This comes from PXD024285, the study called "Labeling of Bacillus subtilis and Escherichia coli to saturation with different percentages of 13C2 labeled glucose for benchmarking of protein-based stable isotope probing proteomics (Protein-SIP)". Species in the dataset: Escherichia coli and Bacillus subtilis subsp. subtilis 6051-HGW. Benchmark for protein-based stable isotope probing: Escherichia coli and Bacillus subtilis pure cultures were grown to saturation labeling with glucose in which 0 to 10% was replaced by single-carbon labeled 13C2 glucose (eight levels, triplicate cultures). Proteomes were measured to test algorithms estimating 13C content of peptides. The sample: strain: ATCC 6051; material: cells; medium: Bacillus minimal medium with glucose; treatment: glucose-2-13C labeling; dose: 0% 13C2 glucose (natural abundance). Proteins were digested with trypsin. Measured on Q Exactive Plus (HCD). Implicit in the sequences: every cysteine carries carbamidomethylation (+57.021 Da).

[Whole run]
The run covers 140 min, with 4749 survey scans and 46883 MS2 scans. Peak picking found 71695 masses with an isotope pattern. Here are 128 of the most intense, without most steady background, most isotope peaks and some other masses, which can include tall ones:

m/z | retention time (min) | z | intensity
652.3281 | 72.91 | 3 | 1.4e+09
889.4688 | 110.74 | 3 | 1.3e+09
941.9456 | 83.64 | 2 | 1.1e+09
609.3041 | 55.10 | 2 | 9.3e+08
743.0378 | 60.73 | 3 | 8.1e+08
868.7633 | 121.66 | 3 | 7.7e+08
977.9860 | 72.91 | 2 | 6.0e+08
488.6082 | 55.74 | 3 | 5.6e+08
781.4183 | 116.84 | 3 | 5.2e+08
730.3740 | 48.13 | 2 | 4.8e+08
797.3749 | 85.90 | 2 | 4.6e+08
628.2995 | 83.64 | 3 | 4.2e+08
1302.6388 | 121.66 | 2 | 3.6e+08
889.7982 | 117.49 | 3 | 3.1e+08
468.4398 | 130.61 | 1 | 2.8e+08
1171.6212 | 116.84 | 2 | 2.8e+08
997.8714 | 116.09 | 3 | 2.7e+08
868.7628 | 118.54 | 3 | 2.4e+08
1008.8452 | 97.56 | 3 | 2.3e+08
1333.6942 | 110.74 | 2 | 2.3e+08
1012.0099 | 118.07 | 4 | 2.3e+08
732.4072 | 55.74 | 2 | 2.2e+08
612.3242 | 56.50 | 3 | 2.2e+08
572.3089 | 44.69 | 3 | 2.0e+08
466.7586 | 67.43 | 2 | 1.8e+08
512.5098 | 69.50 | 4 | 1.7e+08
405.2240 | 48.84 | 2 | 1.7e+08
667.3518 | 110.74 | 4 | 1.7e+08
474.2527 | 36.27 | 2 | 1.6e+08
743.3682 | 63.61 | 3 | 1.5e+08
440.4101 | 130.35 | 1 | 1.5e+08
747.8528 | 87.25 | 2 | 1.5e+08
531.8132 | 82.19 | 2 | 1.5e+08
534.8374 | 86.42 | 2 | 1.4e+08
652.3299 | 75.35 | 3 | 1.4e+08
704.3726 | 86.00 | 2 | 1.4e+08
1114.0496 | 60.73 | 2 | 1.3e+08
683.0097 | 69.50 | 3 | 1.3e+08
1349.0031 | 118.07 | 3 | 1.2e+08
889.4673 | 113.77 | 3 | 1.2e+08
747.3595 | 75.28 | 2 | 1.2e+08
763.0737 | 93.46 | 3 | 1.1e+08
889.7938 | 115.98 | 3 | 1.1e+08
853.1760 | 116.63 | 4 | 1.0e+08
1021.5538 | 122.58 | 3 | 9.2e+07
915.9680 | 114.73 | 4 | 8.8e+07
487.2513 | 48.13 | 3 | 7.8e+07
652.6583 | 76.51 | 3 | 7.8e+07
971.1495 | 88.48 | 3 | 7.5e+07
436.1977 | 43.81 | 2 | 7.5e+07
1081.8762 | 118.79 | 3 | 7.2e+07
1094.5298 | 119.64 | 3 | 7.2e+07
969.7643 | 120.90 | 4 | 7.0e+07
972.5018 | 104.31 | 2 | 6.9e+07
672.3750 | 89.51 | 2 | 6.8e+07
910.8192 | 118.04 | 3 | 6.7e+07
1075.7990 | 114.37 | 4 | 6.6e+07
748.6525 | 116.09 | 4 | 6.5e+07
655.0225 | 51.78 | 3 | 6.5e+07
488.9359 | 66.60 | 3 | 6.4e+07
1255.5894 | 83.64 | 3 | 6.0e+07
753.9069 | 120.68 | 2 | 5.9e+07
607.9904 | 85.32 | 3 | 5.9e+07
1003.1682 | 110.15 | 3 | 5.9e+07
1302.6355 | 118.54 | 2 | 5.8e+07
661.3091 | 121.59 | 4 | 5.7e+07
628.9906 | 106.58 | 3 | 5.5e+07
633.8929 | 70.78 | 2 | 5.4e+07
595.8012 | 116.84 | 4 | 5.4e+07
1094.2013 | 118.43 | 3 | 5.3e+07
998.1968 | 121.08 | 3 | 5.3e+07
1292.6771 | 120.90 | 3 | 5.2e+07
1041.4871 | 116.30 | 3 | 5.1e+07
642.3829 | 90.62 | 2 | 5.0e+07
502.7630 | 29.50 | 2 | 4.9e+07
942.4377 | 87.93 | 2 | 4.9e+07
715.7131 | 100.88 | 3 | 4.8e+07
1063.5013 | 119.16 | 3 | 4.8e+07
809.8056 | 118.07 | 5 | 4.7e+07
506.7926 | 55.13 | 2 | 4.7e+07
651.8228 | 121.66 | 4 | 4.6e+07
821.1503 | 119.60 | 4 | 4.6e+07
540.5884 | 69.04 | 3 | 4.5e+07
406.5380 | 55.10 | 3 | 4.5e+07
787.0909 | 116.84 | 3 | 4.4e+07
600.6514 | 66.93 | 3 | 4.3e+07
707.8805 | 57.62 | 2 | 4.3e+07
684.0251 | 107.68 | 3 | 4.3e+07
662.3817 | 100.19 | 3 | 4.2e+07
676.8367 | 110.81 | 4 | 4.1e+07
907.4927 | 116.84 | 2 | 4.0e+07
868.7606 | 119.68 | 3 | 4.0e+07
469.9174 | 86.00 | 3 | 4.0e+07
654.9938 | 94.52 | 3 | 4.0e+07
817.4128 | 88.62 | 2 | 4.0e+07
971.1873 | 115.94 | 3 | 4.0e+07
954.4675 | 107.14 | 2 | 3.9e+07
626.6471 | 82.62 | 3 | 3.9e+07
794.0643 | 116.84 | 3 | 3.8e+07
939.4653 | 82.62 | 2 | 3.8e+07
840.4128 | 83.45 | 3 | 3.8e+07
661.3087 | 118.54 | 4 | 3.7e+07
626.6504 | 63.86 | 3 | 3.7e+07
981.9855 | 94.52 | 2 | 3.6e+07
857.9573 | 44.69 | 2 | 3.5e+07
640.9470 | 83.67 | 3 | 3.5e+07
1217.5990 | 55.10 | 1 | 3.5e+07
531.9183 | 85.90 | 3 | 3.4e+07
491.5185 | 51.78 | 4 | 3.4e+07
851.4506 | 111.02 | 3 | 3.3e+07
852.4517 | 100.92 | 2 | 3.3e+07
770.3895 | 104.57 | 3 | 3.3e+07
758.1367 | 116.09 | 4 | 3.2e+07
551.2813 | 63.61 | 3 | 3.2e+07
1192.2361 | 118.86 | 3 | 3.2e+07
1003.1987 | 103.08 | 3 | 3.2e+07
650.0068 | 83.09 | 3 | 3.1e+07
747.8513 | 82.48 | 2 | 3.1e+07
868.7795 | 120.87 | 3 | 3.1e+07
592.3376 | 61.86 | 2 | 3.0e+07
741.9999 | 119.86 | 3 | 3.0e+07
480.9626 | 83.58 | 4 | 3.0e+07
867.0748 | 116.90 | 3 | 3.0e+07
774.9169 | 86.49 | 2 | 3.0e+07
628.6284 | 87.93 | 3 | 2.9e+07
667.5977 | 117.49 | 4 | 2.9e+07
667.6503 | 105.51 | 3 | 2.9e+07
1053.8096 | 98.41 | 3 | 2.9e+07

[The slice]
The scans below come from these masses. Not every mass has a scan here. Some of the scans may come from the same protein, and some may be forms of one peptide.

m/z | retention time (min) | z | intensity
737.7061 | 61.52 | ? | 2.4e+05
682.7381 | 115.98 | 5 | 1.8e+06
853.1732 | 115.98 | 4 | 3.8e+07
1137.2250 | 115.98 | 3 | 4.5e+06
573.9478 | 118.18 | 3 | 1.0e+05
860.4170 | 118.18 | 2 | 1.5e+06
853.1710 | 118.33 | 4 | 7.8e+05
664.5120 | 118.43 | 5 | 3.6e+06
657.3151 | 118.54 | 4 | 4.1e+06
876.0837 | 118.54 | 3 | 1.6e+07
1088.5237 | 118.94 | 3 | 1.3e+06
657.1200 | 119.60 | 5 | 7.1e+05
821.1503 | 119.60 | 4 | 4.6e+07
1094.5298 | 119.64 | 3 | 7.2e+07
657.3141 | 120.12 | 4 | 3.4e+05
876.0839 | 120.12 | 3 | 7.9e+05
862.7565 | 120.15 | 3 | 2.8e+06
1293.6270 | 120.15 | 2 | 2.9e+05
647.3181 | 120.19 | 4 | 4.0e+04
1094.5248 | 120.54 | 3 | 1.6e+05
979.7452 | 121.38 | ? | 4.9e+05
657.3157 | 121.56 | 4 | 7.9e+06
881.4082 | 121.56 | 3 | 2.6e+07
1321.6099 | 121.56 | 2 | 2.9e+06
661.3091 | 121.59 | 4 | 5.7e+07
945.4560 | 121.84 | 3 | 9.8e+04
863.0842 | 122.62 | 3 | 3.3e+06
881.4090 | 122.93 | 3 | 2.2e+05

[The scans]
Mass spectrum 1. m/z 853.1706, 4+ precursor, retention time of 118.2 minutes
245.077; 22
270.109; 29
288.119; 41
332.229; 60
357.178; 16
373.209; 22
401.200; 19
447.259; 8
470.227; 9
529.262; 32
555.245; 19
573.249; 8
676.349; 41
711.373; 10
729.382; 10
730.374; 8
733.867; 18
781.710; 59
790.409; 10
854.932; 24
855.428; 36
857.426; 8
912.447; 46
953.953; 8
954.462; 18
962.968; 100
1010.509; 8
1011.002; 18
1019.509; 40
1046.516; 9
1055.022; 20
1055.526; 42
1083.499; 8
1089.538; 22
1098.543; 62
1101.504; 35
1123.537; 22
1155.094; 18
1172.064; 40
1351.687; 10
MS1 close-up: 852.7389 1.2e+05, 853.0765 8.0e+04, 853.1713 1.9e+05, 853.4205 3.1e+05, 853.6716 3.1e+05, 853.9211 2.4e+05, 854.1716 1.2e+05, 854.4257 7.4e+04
Fragment matches:
332.23 → y3
447.26 → y4
1351.69 → y12
676.35 → y12++
733.87 → y13++
790.41 → y14++
854.93 → y15++
912.45 → y16++
962.97 → y17++
1019.51 → y18++
1055.02 → y19++
1098.54 → y20++
1155.09 → y21++
288.12 → b3
401.20 → b4
529.26 → b5
729.38 → b7
857.43 → b8
1101.50 → b10
953.95 → y17-H2O++
1010.51 → y18-H2O++
1011.00 → y18-NH3++
1046.52 → y19-NH3++
1089.54 → y20-H2O++
270.11 → b3-H2O
711.37 → b7-H2O
954.46 → b9-H2O
1083.50 → b10-H2O
373.21 → a4
245.08 → int DE
357.18 → int DLQ
855.43 → y15++ iso1
1055.53 → y19++ iso1
Putative peptide: ATDLQSIQDEISALTDEIDGISNRTEFN[Deamidated]GKK - 0.95
Protein: Flagellin (hag, P02968)

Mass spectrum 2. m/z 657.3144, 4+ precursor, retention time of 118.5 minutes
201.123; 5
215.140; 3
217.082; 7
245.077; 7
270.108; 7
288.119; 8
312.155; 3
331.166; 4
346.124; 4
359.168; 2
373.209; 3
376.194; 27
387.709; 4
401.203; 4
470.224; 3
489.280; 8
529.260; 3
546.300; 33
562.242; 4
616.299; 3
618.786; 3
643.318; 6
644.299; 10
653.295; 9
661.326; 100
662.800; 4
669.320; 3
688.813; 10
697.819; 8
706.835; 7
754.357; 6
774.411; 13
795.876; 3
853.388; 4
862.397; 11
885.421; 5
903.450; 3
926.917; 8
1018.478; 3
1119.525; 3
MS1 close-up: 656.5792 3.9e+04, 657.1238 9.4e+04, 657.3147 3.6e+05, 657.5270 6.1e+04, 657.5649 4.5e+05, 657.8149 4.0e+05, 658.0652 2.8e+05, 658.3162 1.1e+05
Against scan 1, the neutral mass is about 783.42 Da lighter. Recurring here: scan 1's b3, b4 and b5.
Fragment matches:
376.19 → y3
489.28 → y4
546.30 → y5
661.33 → y6
331.17 → y6++
774.41 → y7
387.71 → y7++
903.45 → y8
1018.48 → y9
1119.53 → y10
885.42 → y16++
288.12 → b3
401.20 → b4
529.26 → b5
616.30 → b6
359.17 → y3-NH3
643.32 → y6-H2O
644.30 → y6-NH3
270.11 → b3-H2O
373.21 → a4
201.12 → int SI
215.14 → int LT
217.08 → int TD
245.08 → int DE
346.12 → int TDE
Putative peptide: ATDLQSIQDEISALTDEIDGISNR + a sodium ion in place of a proton (+21.982 Da) (site open) - 0.90
Protein: Flagellin (hag, P02968)

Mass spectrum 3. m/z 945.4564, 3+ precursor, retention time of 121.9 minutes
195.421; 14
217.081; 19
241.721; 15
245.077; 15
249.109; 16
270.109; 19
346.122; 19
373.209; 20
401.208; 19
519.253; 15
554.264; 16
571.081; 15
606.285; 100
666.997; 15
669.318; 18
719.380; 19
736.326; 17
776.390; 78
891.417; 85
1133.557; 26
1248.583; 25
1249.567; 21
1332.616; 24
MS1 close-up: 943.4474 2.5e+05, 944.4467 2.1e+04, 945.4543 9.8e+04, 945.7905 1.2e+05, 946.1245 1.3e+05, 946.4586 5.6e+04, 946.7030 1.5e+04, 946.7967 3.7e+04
Fragment matches:
249.11 → y2
519.25 → y4
606.29 → y5
776.39 → y7
891.42 → y8
1133.56 → y10
1248.58 → y11
401.21 → b4
270.11 → b3-H2O
373.21 → a4
217.08 → int TD
245.08 → int DE
346.12 → int TDE
Putative peptide: ATDLQSIQDEISALTDEIDGISNRTE - 0.90
Protein: Flagellin (hag, P02968)

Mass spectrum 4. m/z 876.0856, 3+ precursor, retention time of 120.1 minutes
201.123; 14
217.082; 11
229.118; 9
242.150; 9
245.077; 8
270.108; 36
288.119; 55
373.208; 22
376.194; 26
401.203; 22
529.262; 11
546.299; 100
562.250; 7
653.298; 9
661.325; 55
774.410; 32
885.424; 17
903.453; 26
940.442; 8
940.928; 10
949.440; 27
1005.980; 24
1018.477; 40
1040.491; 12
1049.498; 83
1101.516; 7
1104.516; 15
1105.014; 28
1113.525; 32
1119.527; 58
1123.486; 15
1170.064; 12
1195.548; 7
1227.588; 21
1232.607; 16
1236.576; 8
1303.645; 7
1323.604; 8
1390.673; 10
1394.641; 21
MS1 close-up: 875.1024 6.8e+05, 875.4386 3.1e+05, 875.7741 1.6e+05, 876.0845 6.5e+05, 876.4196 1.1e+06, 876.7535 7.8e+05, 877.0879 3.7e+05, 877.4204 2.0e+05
Same neutral mass as scan 2, in a different charge state, but 2 min later. Shared peaks include that scan's b5, y3, y5, y6, y7, y8, y9 and y10.
Fragment matches:
376.19 → y3
546.30 → y5
661.33 → y6
774.41 → y7
903.45 → y8
1018.48 → y9
1119.53 → y10
1232.61 → y11
1303.65 → y12
1390.67 → y13
949.44 → y17++
1005.98 → y18++
1049.50 → y19++
1113.53 → y20++
1170.06 → y21++
1227.59 → y22++
288.12 → b3
401.20 → b4
529.26 → b5
1123.49 → b10
1236.58 → b11
1323.60 → b12
1394.64 → b13
1101.52 → y10-H2O
940.44 → y17-H2O++
940.93 → y17-NH3++
1040.49 → y19-H2O++
1104.52 → y20-H2O++
1105.01 → y20-NH3++
270.11 → b3-H2O
373.21 → a4
201.12 → int SI
217.08 → int TD
229.12 → int DL
242.15 → int LQ
245.08 → int DE
Putative peptide: ATDLQSIQDEISALTDEIDGISNR, carrying a sodium ion in place of a proton (+21.982 Da) at an undetermined site - 0.90
Protein: Flagellin (hag, P02968)

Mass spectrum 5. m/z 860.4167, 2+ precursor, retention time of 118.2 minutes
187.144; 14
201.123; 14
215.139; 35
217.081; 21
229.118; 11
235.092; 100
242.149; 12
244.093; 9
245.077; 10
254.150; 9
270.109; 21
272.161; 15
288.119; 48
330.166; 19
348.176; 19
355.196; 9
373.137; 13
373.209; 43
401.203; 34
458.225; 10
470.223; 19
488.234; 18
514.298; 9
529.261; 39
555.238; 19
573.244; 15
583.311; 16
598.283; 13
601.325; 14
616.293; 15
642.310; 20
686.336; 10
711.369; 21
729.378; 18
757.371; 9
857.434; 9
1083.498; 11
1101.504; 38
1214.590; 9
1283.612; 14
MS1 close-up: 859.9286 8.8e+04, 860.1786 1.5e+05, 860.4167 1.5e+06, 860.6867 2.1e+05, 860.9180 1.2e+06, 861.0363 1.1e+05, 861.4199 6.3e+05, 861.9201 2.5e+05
Compared with scan 2, the neutral mass is about 906.41 Da lighter. The peaks in common include scan 2's b3, b4, b5 and b6.
Fragment matches:
235.09 → y2
348.18 → y3
288.12 → b3
401.20 → b4
529.26 → b5
616.29 → b6
729.38 → b7
857.43 → b8
1101.50 → b10
1214.59 → b11
217.08 → y2-H2O
330.17 → y3-H2O
488.23 → y5-H2O
601.33 → y6-H2O
270.11 → b3-H2O
598.28 → b6-H2O
711.37 → b7-H2O
1083.50 → b10-H2O
1283.61 → b12-H2O
373.21 → a4
187.14 → int LT-CO
201.12 → int SI
215.14 → int LT
229.12 → int DL
242.15 → int LQ
244.09 → int QD
245.08 → int DE
254.15 → int ISA-H2O
272.16 → int ISA
373.14 → int QDE
458.23 → int TDLQ
Putative peptide: ATDLQSIQDEISALTD - 0.99
Protein: Flagellin (hag, P02968)

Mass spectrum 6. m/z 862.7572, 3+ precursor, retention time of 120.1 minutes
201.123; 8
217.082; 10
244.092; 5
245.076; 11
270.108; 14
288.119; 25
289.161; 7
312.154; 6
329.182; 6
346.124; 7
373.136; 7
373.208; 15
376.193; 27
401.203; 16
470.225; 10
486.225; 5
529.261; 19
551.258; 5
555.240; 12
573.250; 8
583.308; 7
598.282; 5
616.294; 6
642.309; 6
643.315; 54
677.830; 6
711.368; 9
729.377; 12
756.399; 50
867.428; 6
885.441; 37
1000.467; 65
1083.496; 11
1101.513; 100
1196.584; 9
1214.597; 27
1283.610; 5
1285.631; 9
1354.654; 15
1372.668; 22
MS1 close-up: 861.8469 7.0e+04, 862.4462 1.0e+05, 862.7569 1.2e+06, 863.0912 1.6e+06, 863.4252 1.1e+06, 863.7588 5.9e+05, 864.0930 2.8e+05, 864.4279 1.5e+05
Relative to scan 2, this peptide measures about 39.98 Da lighter. Recurring here: scan 2's b3, b4, b5, b6 and y3.
Fragment matches:
289.16 → y2
376.19 → y3
643.32 → y6
756.40 → y7
885.44 → y8
1000.47 → y9
551.26 → y10++
1285.63 → y12
288.12 → b3
401.20 → b4
529.26 → b5
616.29 → b6
729.38 → b7
1101.51 → b10
1214.60 → b11
1372.67 → b13
867.43 → y8-H2O
677.83 → y13-H2O++
270.11 → b3-H2O
598.28 → b6-H2O
711.37 → b7-H2O
1083.50 → b10-H2O
1196.58 → b11-H2O
1283.61 → b12-H2O
1354.65 → b13-H2O
373.21 → a4
201.12 → int SI
217.08 → int TD
244.09 → int QD
245.08 → int DE
329.18 → int LQS
346.12 → int TDE
373.14 → int QDE
Putative peptide: ATDLQSIQDEISALTDEID[Dehydrated]GISNR - 0.85
Protein: Flagellin (hag, P02968)

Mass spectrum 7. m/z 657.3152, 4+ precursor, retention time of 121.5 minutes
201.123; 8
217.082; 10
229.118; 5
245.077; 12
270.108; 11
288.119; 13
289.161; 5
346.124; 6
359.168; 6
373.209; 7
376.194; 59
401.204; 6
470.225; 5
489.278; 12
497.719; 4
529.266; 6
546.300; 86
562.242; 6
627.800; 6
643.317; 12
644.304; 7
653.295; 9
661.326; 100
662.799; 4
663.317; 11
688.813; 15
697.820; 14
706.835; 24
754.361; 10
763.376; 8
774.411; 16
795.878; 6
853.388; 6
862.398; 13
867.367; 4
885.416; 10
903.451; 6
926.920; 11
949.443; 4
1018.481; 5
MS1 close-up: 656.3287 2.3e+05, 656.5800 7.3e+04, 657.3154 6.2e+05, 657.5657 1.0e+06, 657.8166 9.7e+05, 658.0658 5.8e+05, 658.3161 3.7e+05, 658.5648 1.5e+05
Fragment matches: none made
Putative peptide: no confident match

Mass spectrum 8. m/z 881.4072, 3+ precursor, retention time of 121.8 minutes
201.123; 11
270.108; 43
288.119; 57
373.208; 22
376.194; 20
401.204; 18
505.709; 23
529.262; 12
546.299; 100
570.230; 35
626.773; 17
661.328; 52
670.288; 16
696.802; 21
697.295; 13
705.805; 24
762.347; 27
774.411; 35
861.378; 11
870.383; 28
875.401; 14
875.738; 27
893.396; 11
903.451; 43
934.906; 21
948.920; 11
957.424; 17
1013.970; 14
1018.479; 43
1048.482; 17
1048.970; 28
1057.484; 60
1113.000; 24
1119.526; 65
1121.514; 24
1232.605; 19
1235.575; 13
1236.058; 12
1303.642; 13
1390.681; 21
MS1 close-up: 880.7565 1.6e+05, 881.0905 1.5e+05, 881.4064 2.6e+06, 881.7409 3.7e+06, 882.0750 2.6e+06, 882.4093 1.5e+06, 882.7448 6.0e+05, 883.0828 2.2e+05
Against scan 4, the neutral mass is about 15.96 Da heavier. Shared peaks include that scan's y6, y7, y8, y9, y10, y11, y12 and y13. Shifted by that mass, divided by the ion's charge: scan 4's y17++ to 957.42, y18++ to 1013.97, y19++ to 1057.48, y20++ to 1121.51, y22++ to 1235.58.
Fragment matches:
376.19 → y3
546.30 → y5
661.33 → y6
774.41 → y7
903.45 → y8
1018.48 → y9
1119.53 → y10
1232.61 → y11
1303.64 → y12
1390.68 → y13
893.40 → y16++
957.42 → y17++
1013.97 → y18++
1057.48 → y19++
1121.51 → y20++
1235.58 → y22++
288.12 → b3
401.20 → b4
529.26 → b5
948.92 → y17-NH3++
1048.48 → y19-H2O++
1048.97 → y19-NH3++
1113.00 → y20-NH3++
270.11 → b3-H2O
373.21 → a4
875.40 → p-H2O+++
875.74 → p-NH3+++
201.12 → int SI
Putative peptide: ATDLQSIQDEISALTDEIDGISNR and a calcium ion in place of two protons (+37.947 Da), position not fixed by the fragments - 0.90
Protein: Flagellin (hag, P02968)

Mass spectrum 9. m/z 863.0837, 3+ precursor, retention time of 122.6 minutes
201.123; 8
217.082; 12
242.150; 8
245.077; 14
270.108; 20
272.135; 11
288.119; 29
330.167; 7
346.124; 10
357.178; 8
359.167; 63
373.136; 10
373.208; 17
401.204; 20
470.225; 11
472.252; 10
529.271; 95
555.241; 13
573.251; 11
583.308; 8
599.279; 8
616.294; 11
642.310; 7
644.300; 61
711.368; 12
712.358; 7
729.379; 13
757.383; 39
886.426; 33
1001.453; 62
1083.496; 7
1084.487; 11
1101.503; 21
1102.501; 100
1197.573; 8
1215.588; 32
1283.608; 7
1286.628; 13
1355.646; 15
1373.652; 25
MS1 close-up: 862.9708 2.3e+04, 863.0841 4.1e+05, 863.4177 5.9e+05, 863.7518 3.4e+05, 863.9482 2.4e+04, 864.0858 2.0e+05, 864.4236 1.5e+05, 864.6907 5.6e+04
Against scan 6, the neutral mass is about 0.98 Da heavier. Recurring here: scan 6's b3, b4, b6, b7 and b10. Moved by the same mass: that scan's y6 to 644.30, y7 to 757.38, y8 to 886.43, y9 to 1001.45, y12 to 1286.63.
Fragment matches:
272.14 → y2
359.17 → y3
472.25 → y4
644.30 → y6
757.38 → y7
886.43 → y8
1001.45 → y9
1102.50 → y10
1215.59 → y11
1286.63 → y12
1373.65 → y13
288.12 → b3
401.20 → b4
616.29 → b6
729.38 → b7
1101.50 → b10
270.11 → b3-H2O
711.37 → b7-H2O
712.36 → b7-NH3
1083.50 → b10-H2O
1084.49 → b10-NH3
1197.57 → b11-NH3
1283.61 → b12-H2O
373.21 → a4
201.12 → int SI
217.08 → int TD
242.15 → int LQ
245.08 → int DE
330.17 → int TDL
346.12 → int TDE
357.18 → int DLQ
373.14 → int QDE
Putative peptide: ATDLQSIQDEISALTDEIDGISN[Ammonia-loss]R - 0.70
Protein: Flagellin (hag, P02968), if the peptide is right

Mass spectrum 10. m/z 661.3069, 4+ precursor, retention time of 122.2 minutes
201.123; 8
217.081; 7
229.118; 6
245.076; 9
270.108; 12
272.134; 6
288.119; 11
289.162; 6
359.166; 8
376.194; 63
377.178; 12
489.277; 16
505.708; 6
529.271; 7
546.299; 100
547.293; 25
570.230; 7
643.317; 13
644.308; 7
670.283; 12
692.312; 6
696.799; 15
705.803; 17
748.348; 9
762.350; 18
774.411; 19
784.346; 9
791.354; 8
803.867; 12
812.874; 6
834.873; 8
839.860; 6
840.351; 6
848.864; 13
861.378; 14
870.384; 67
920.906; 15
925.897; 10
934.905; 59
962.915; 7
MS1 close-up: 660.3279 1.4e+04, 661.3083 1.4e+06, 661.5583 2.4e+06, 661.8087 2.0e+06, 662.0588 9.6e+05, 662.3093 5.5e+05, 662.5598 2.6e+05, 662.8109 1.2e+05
Fragment matches:
289.16 → y2
376.19 → y3
489.28 → y4
546.30 → y5
774.41 → y7
288.12 → b3
272.13 → y2-NH3
359.17 → y3-NH3
643.32 → y6-H2O
270.11 → b3-H2O
201.12 → int SI
217.08 → int TD
229.12 → int DL
245.08 → int DE
Putative peptide: ATDLQSIQDEISALTDEIDGISNR and a calcium ion in place of two protons (+37.947 Da), position not fixed by the fragments - 0.40
Protein: Flagellin (hag, P02968), if the peptide is right

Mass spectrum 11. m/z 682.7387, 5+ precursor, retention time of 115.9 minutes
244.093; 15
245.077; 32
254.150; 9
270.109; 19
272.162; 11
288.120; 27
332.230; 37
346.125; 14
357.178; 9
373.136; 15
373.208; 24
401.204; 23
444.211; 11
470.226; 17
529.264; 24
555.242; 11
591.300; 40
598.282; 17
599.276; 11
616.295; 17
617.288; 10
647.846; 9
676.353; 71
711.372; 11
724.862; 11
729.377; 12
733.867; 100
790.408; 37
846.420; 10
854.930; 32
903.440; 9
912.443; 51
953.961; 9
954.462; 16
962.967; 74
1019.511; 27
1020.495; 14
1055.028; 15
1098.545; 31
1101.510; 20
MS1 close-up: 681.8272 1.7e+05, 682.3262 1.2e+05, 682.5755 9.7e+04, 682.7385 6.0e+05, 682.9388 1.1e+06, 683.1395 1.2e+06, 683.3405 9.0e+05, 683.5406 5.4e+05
Same neutral mass as scan 1, at another charge, but 2 min earlier. Shared peaks include that scan's y13++, y14++, y15++, y16++, y17++, y18++, y19++ and y20++.
Fragment matches:
332.23 → y3
591.30 → y10++
647.85 → y11++
676.35 → y12++
733.87 → y13++
790.41 → y14++
854.93 → y15++
912.44 → y16++
962.97 → y17++
1019.51 → y18++
1055.03 → y19++
1098.55 → y20++
288.12 → b3
401.20 → b4
529.26 → b5
616.30 → b6
729.38 → b7
1101.51 → b10
724.86 → y13-H2O++
846.42 → y15-NH3++
903.44 → y16-H2O++
953.96 → y17-H2O++
270.11 → b3-H2O
598.28 → b6-H2O
711.37 → b7-H2O
954.46 → b9-H2O
373.21 → a4
244.09 → int QD
245.08 → int DE
254.15 → int ISA-H2O
272.16 → int ISA
346.13 → int TDE
357.18 → int DLQ
373.14 → int QDE
444.21 → int DLQS
Putative peptide: ATDLQSIQDEISALTDEIDGISNRTEFN[Deamidated]GKK - 0.95
Protein: Flagellin (hag, P02968)

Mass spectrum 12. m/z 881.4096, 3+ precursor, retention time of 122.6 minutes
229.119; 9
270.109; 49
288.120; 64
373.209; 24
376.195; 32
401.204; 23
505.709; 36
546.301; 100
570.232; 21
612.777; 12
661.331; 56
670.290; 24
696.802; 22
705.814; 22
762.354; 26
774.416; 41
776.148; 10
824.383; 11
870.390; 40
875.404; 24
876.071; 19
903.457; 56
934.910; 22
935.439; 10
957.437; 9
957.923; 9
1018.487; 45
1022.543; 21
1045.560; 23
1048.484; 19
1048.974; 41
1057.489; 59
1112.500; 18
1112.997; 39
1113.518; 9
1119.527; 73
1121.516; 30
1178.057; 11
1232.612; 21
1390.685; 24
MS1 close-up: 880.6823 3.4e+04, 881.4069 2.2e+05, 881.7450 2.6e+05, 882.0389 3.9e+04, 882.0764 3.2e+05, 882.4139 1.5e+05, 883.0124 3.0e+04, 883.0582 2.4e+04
Same precursor as scan 8. Shared peaks include scan 8's y7, y8, y9, y10, y11, y13, y19++ and y20++.
Fragment matches:
376.20 → y3
546.30 → y5
661.33 → y6
774.42 → y7
903.46 → y8
1018.49 → y9
1119.53 → y10
1232.61 → y11
1390.69 → y13
1057.49 → y19++
1121.52 → y20++
1178.06 → y21++
288.12 → b3
401.20 → b4
1048.48 → y19-H2O++
1048.97 → y19-NH3++
1112.50 → y20-H2O++
1113.00 → y20-NH3++
270.11 → b3-H2O
373.21 → a4
875.40 → p-H2O+++
229.12 → int DL
Putative peptide: ATDLQSIQDEISALTDEIDGISNR plus a calcium ion in place of two protons (+37.947 Da), site not determined - 0.90
Protein: Flagellin (hag, P02968)

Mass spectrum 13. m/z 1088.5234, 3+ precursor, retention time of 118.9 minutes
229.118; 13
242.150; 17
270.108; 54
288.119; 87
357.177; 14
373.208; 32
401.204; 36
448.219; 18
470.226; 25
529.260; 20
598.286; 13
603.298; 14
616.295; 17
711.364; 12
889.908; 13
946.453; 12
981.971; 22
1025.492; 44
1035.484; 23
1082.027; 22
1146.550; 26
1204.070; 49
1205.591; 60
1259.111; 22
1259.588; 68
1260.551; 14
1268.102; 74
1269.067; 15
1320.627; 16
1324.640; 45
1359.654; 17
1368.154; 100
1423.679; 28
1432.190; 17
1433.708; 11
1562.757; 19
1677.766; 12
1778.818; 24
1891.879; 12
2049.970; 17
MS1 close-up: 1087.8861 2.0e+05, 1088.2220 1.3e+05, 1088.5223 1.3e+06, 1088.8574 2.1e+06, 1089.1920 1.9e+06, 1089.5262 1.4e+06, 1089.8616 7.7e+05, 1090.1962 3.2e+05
Compared with scan 3, the neutral mass is about 429.20 Da heavier. Shared peaks include scan 3's b4. Shifted by that mass: that scan's y5 to 1035.48 (y9 here), y7 to 1205.59 (y11 here), y8 to 1320.63 (y12 here), y10 to 1562.76 (y14 here), y11 to 1677.77 (y15 here).
Fragment matches:
448.22 → y4
1035.48 → y9
1205.59 → y11
603.30 → y11++
1320.63 → y12
1433.71 → y13
1562.76 → y14
1677.77 → y15
1778.82 → y16
889.91 → y16++
1891.88 → y17
946.45 → y17++
981.97 → y18++
2049.97 → y19
1025.49 → y19++
1082.03 → y20++
1146.55 → y21++
1204.07 → y22++
1268.10 → y23++
1324.64 → y24++
1368.15 → y25++
1432.19 → y26++
288.12 → b3
401.20 → b4
529.26 → b5
616.30 → b6
1259.11 → y23-H2O++
1259.59 → y23-NH3++
1359.65 → y25-NH3++
1423.68 → y26-NH3++
270.11 → b3-H2O
598.29 → b6-H2O
711.36 → b7-H2O
373.21 → a4
229.12 → int DL
242.15 → int LQ
357.18 → int DLQ
Putative peptide: ATDLQSIQDEISALTDEIDGISNRTEFN[Ammonia-loss]GK - 0.65; or ATDLQSIQDEISALTDEIDGISN[Ammonia-loss]RTEFNGK - 0.05
Protein: Flagellin (hag, P02968), if the peptide is right

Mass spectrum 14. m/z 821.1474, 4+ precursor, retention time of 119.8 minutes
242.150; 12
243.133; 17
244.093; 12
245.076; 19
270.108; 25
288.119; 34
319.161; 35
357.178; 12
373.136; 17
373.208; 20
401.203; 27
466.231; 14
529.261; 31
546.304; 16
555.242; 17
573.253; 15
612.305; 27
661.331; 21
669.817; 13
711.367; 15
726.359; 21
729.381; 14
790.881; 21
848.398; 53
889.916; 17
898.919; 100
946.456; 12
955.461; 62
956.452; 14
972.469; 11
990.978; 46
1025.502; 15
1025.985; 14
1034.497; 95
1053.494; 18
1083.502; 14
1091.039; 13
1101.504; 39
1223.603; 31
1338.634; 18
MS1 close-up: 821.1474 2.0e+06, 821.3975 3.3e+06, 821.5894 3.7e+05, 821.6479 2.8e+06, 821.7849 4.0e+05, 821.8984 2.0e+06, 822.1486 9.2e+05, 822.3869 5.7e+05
Compared with scan 1, the neutral mass is about 128.09 Da lighter. Recurring here: that scan's b3, b4, b5, b7 and b10. Moved by the same mass, divided by the ion's charge: scan 1's y4 to 319.16 (y3 here), y12 to 1223.60 (y11 here), y12++ to 612.31 (y11++ here), y13++ to 669.82 (y12++ here), y14++ to 726.36 (y13++ here).
Fragment matches:
319.16 → y3
466.23 → y4
1053.49 → y9
1223.60 → y11
612.31 → y11++
1338.63 → y12
669.82 → y12++
726.36 → y13++
790.88 → y14++
848.40 → y15++
898.92 → y16++
955.46 → y17++
990.98 → y18++
1034.50 → y19++
1091.04 → y20++
288.12 → b3
401.20 → b4
529.26 → b5
729.38 → b7
972.47 → b9
1101.50 → b10
889.92 → y16-H2O++
946.46 → y17-H2O++
1025.50 → y19-H2O++
1025.99 → y19-NH3++
270.11 → b3-H2O
711.37 → b7-H2O
1083.50 → b10-H2O
373.21 → a4
242.15 → int LQ
243.13 → int EI
244.09 → int QD
245.08 → int DE
357.18 → int DLQ
373.14 → int QDE
Putative peptide: ATDLQSIQDEISALTDEIDGISNRTEFN[Deamidated]GK - 0.95
Protein: Flagellin (hag, P02968)

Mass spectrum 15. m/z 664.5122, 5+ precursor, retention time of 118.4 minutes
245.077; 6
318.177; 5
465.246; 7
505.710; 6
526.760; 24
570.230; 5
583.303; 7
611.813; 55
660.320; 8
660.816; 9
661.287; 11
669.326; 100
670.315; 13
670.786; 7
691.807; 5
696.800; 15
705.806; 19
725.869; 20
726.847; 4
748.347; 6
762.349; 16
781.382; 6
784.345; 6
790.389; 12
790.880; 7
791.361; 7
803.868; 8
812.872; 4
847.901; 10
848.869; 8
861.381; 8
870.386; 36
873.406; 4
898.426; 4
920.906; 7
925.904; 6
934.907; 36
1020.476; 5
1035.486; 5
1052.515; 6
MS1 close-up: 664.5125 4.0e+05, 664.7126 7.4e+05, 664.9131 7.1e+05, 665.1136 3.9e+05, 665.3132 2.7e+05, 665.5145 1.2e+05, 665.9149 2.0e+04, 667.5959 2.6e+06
Fragment matches:
318.18 → y3
465.25 → y4
1052.52 → y9
526.76 → y9++
583.30 → y10++
611.81 → y11++
669.33 → y12++
725.87 → y13++
790.39 → y14++
847.90 → y15++
898.43 → y16++
1035.49 → y9-NH3
660.32 → y12-H2O++
660.82 → y12-NH3++
781.38 → y14-H2O++
245.08 → int DE
Putative peptide: ATDLQSIQDEISALTDEIDGISNRTEFNGK, carrying a calcium ion in place of two protons (+37.947 Da) at an undetermined site - 0.40
Protein: Flagellin (hag, P02968), if the peptide is right

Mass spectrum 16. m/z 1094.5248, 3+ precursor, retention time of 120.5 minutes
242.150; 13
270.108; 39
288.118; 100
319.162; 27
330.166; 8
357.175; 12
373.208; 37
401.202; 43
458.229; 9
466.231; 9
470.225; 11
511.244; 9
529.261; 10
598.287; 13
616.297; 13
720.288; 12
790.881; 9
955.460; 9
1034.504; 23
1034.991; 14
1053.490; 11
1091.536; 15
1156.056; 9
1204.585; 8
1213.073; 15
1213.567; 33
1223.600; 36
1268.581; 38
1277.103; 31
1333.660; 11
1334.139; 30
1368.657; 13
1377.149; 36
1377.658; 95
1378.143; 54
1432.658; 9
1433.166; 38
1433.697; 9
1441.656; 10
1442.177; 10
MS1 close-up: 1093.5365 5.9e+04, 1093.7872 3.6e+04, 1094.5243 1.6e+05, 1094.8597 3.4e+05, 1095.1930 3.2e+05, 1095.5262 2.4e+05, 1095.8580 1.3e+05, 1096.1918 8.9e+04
The same neutral mass as scan 14, in a different charge state. The peaks in common include that scan's b5, y3, y4, y9, y11, y14++, y17++ and y19++.
Fragment matches:
319.16 → y3
466.23 → y4
1053.49 → y9
1223.60 → y11
790.88 → y14++
955.46 → y17++
1034.50 → y19++
1213.07 → y22++
1277.10 → y23++
1333.66 → y24++
1377.15 → y25++
288.12 → b3
401.20 → b4
529.26 → b5
616.30 → b6
1433.70 → y13-H2O
1268.58 → y23-NH3++
1368.66 → y25-NH3++
1432.66 → y26-NH3++
270.11 → b3-H2O
511.24 → b5-H2O
598.29 → b6-H2O
373.21 → a4
242.15 → int LQ
330.17 → int TDL
357.18 → int DLQ
1213.57 → y22++ iso1
1377.66 → y25++ iso1
Putative peptide: ATDLQSIQDEISALTDEIDGISNRTEFN[Deamidated]GK - 0.85
Protein: Flagellin (hag, P02968)

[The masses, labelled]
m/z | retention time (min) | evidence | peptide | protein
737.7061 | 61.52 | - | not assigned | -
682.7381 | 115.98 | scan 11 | ATDLQSIQDEISALTDEIDGISNRTEFN[Deamidated]GKK | hag
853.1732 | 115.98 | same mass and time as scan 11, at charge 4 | ATDLQSIQDEISALTDEIDGISNRTEFN[Deamidated]GKK | hag
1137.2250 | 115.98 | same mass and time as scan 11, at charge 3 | ATDLQSIQDEISALTDEIDGISNRTEFN[Deamidated]GKK | hag
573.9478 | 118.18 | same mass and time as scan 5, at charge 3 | ATDLQSIQDEISALTD | hag
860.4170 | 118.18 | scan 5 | ATDLQSIQDEISALTD | hag
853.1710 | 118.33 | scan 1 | ATDLQSIQDEISALTDEIDGISNRTEFN[Deamidated]GKK | hag
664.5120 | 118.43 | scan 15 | ATDLQSIQDEISALTDEIDGISNRTEFNGK with a calcium ion in place of two protons (+37.947 Da); the site is not settled (only a guess) | hag, if the peptide is right
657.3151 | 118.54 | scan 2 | ATDLQSIQDEISALTDEIDGISNR with a sodium ion in place of a proton (+21.982 Da); the site is not settled | hag
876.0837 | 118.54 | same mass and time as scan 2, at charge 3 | ATDLQSIQDEISALTDEIDGISNR with a sodium ion in place of a proton (+21.982 Da); the site is not settled | hag
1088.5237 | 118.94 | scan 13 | ATDLQSIQDEISALTDEIDGISNRTEFN[Ammonia-loss]GK (uncertain) | hag, if the peptide is right
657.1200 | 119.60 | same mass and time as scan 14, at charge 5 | ATDLQSIQDEISALTDEIDGISNRTEFN[Deamidated]GK | hag
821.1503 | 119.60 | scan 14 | ATDLQSIQDEISALTDEIDGISNRTEFN[Deamidated]GK | hag
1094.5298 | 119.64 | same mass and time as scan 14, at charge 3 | ATDLQSIQDEISALTDEIDGISNRTEFN[Deamidated]GK | hag
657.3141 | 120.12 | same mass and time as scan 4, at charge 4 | ATDLQSIQDEISALTDEIDGISNR + a sodium ion in place of a proton (+21.982 Da) (site open) | hag
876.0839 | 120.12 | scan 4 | ATDLQSIQDEISALTDEIDGISNR with a sodium ion in place of a proton (+21.982 Da) (unlocalised) | hag
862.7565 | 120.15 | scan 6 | ATDLQSIQDEISALTDEID[Dehydrated]GISNR | hag
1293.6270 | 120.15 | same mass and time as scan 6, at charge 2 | ATDLQSIQDEISALTDEID[Dehydrated]GISNR | hag
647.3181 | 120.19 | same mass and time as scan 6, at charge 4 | ATDLQSIQDEISALTDEID[Dehydrated]GISNR | hag
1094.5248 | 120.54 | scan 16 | ATDLQSIQDEISALTDEIDGISNRTEFN[Deamidated]GK | hag
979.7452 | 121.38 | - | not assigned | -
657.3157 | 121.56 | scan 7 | not assigned | -
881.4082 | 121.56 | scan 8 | ATDLQSIQDEISALTDEIDGISNR, carrying a calcium ion in place of two protons (+37.947 Da) at an undetermined site | hag
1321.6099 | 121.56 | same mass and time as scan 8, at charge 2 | ATDLQSIQDEISALTDEIDGISNR + a calcium ion in place of two protons (+37.947 Da) (site open) | hag
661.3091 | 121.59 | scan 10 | ATDLQSIQDEISALTDEIDGISNR + a calcium ion in place of two protons (+37.947 Da) (site open) (only a guess) | hag, if the peptide is right
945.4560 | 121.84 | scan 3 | ATDLQSIQDEISALTDEIDGISNRTE | hag
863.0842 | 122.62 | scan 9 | ATDLQSIQDEISALTDEIDGISN[Ammonia-loss]R (uncertain) | hag, if the peptide is right
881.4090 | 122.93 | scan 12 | ATDLQSIQDEISALTDEIDGISNR + a calcium ion in place of two protons (+37.947 Da) (site open) | hag

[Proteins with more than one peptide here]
- Scans 1, 2, 3, 4, 5, 6, 8, 11, 12, 14 and 16: 5 peptides of Flagellin (hag, P02968). These scans cover residues 106-136 of its 304 residues. Scans 9, 10, 13 and 15 may belong here too.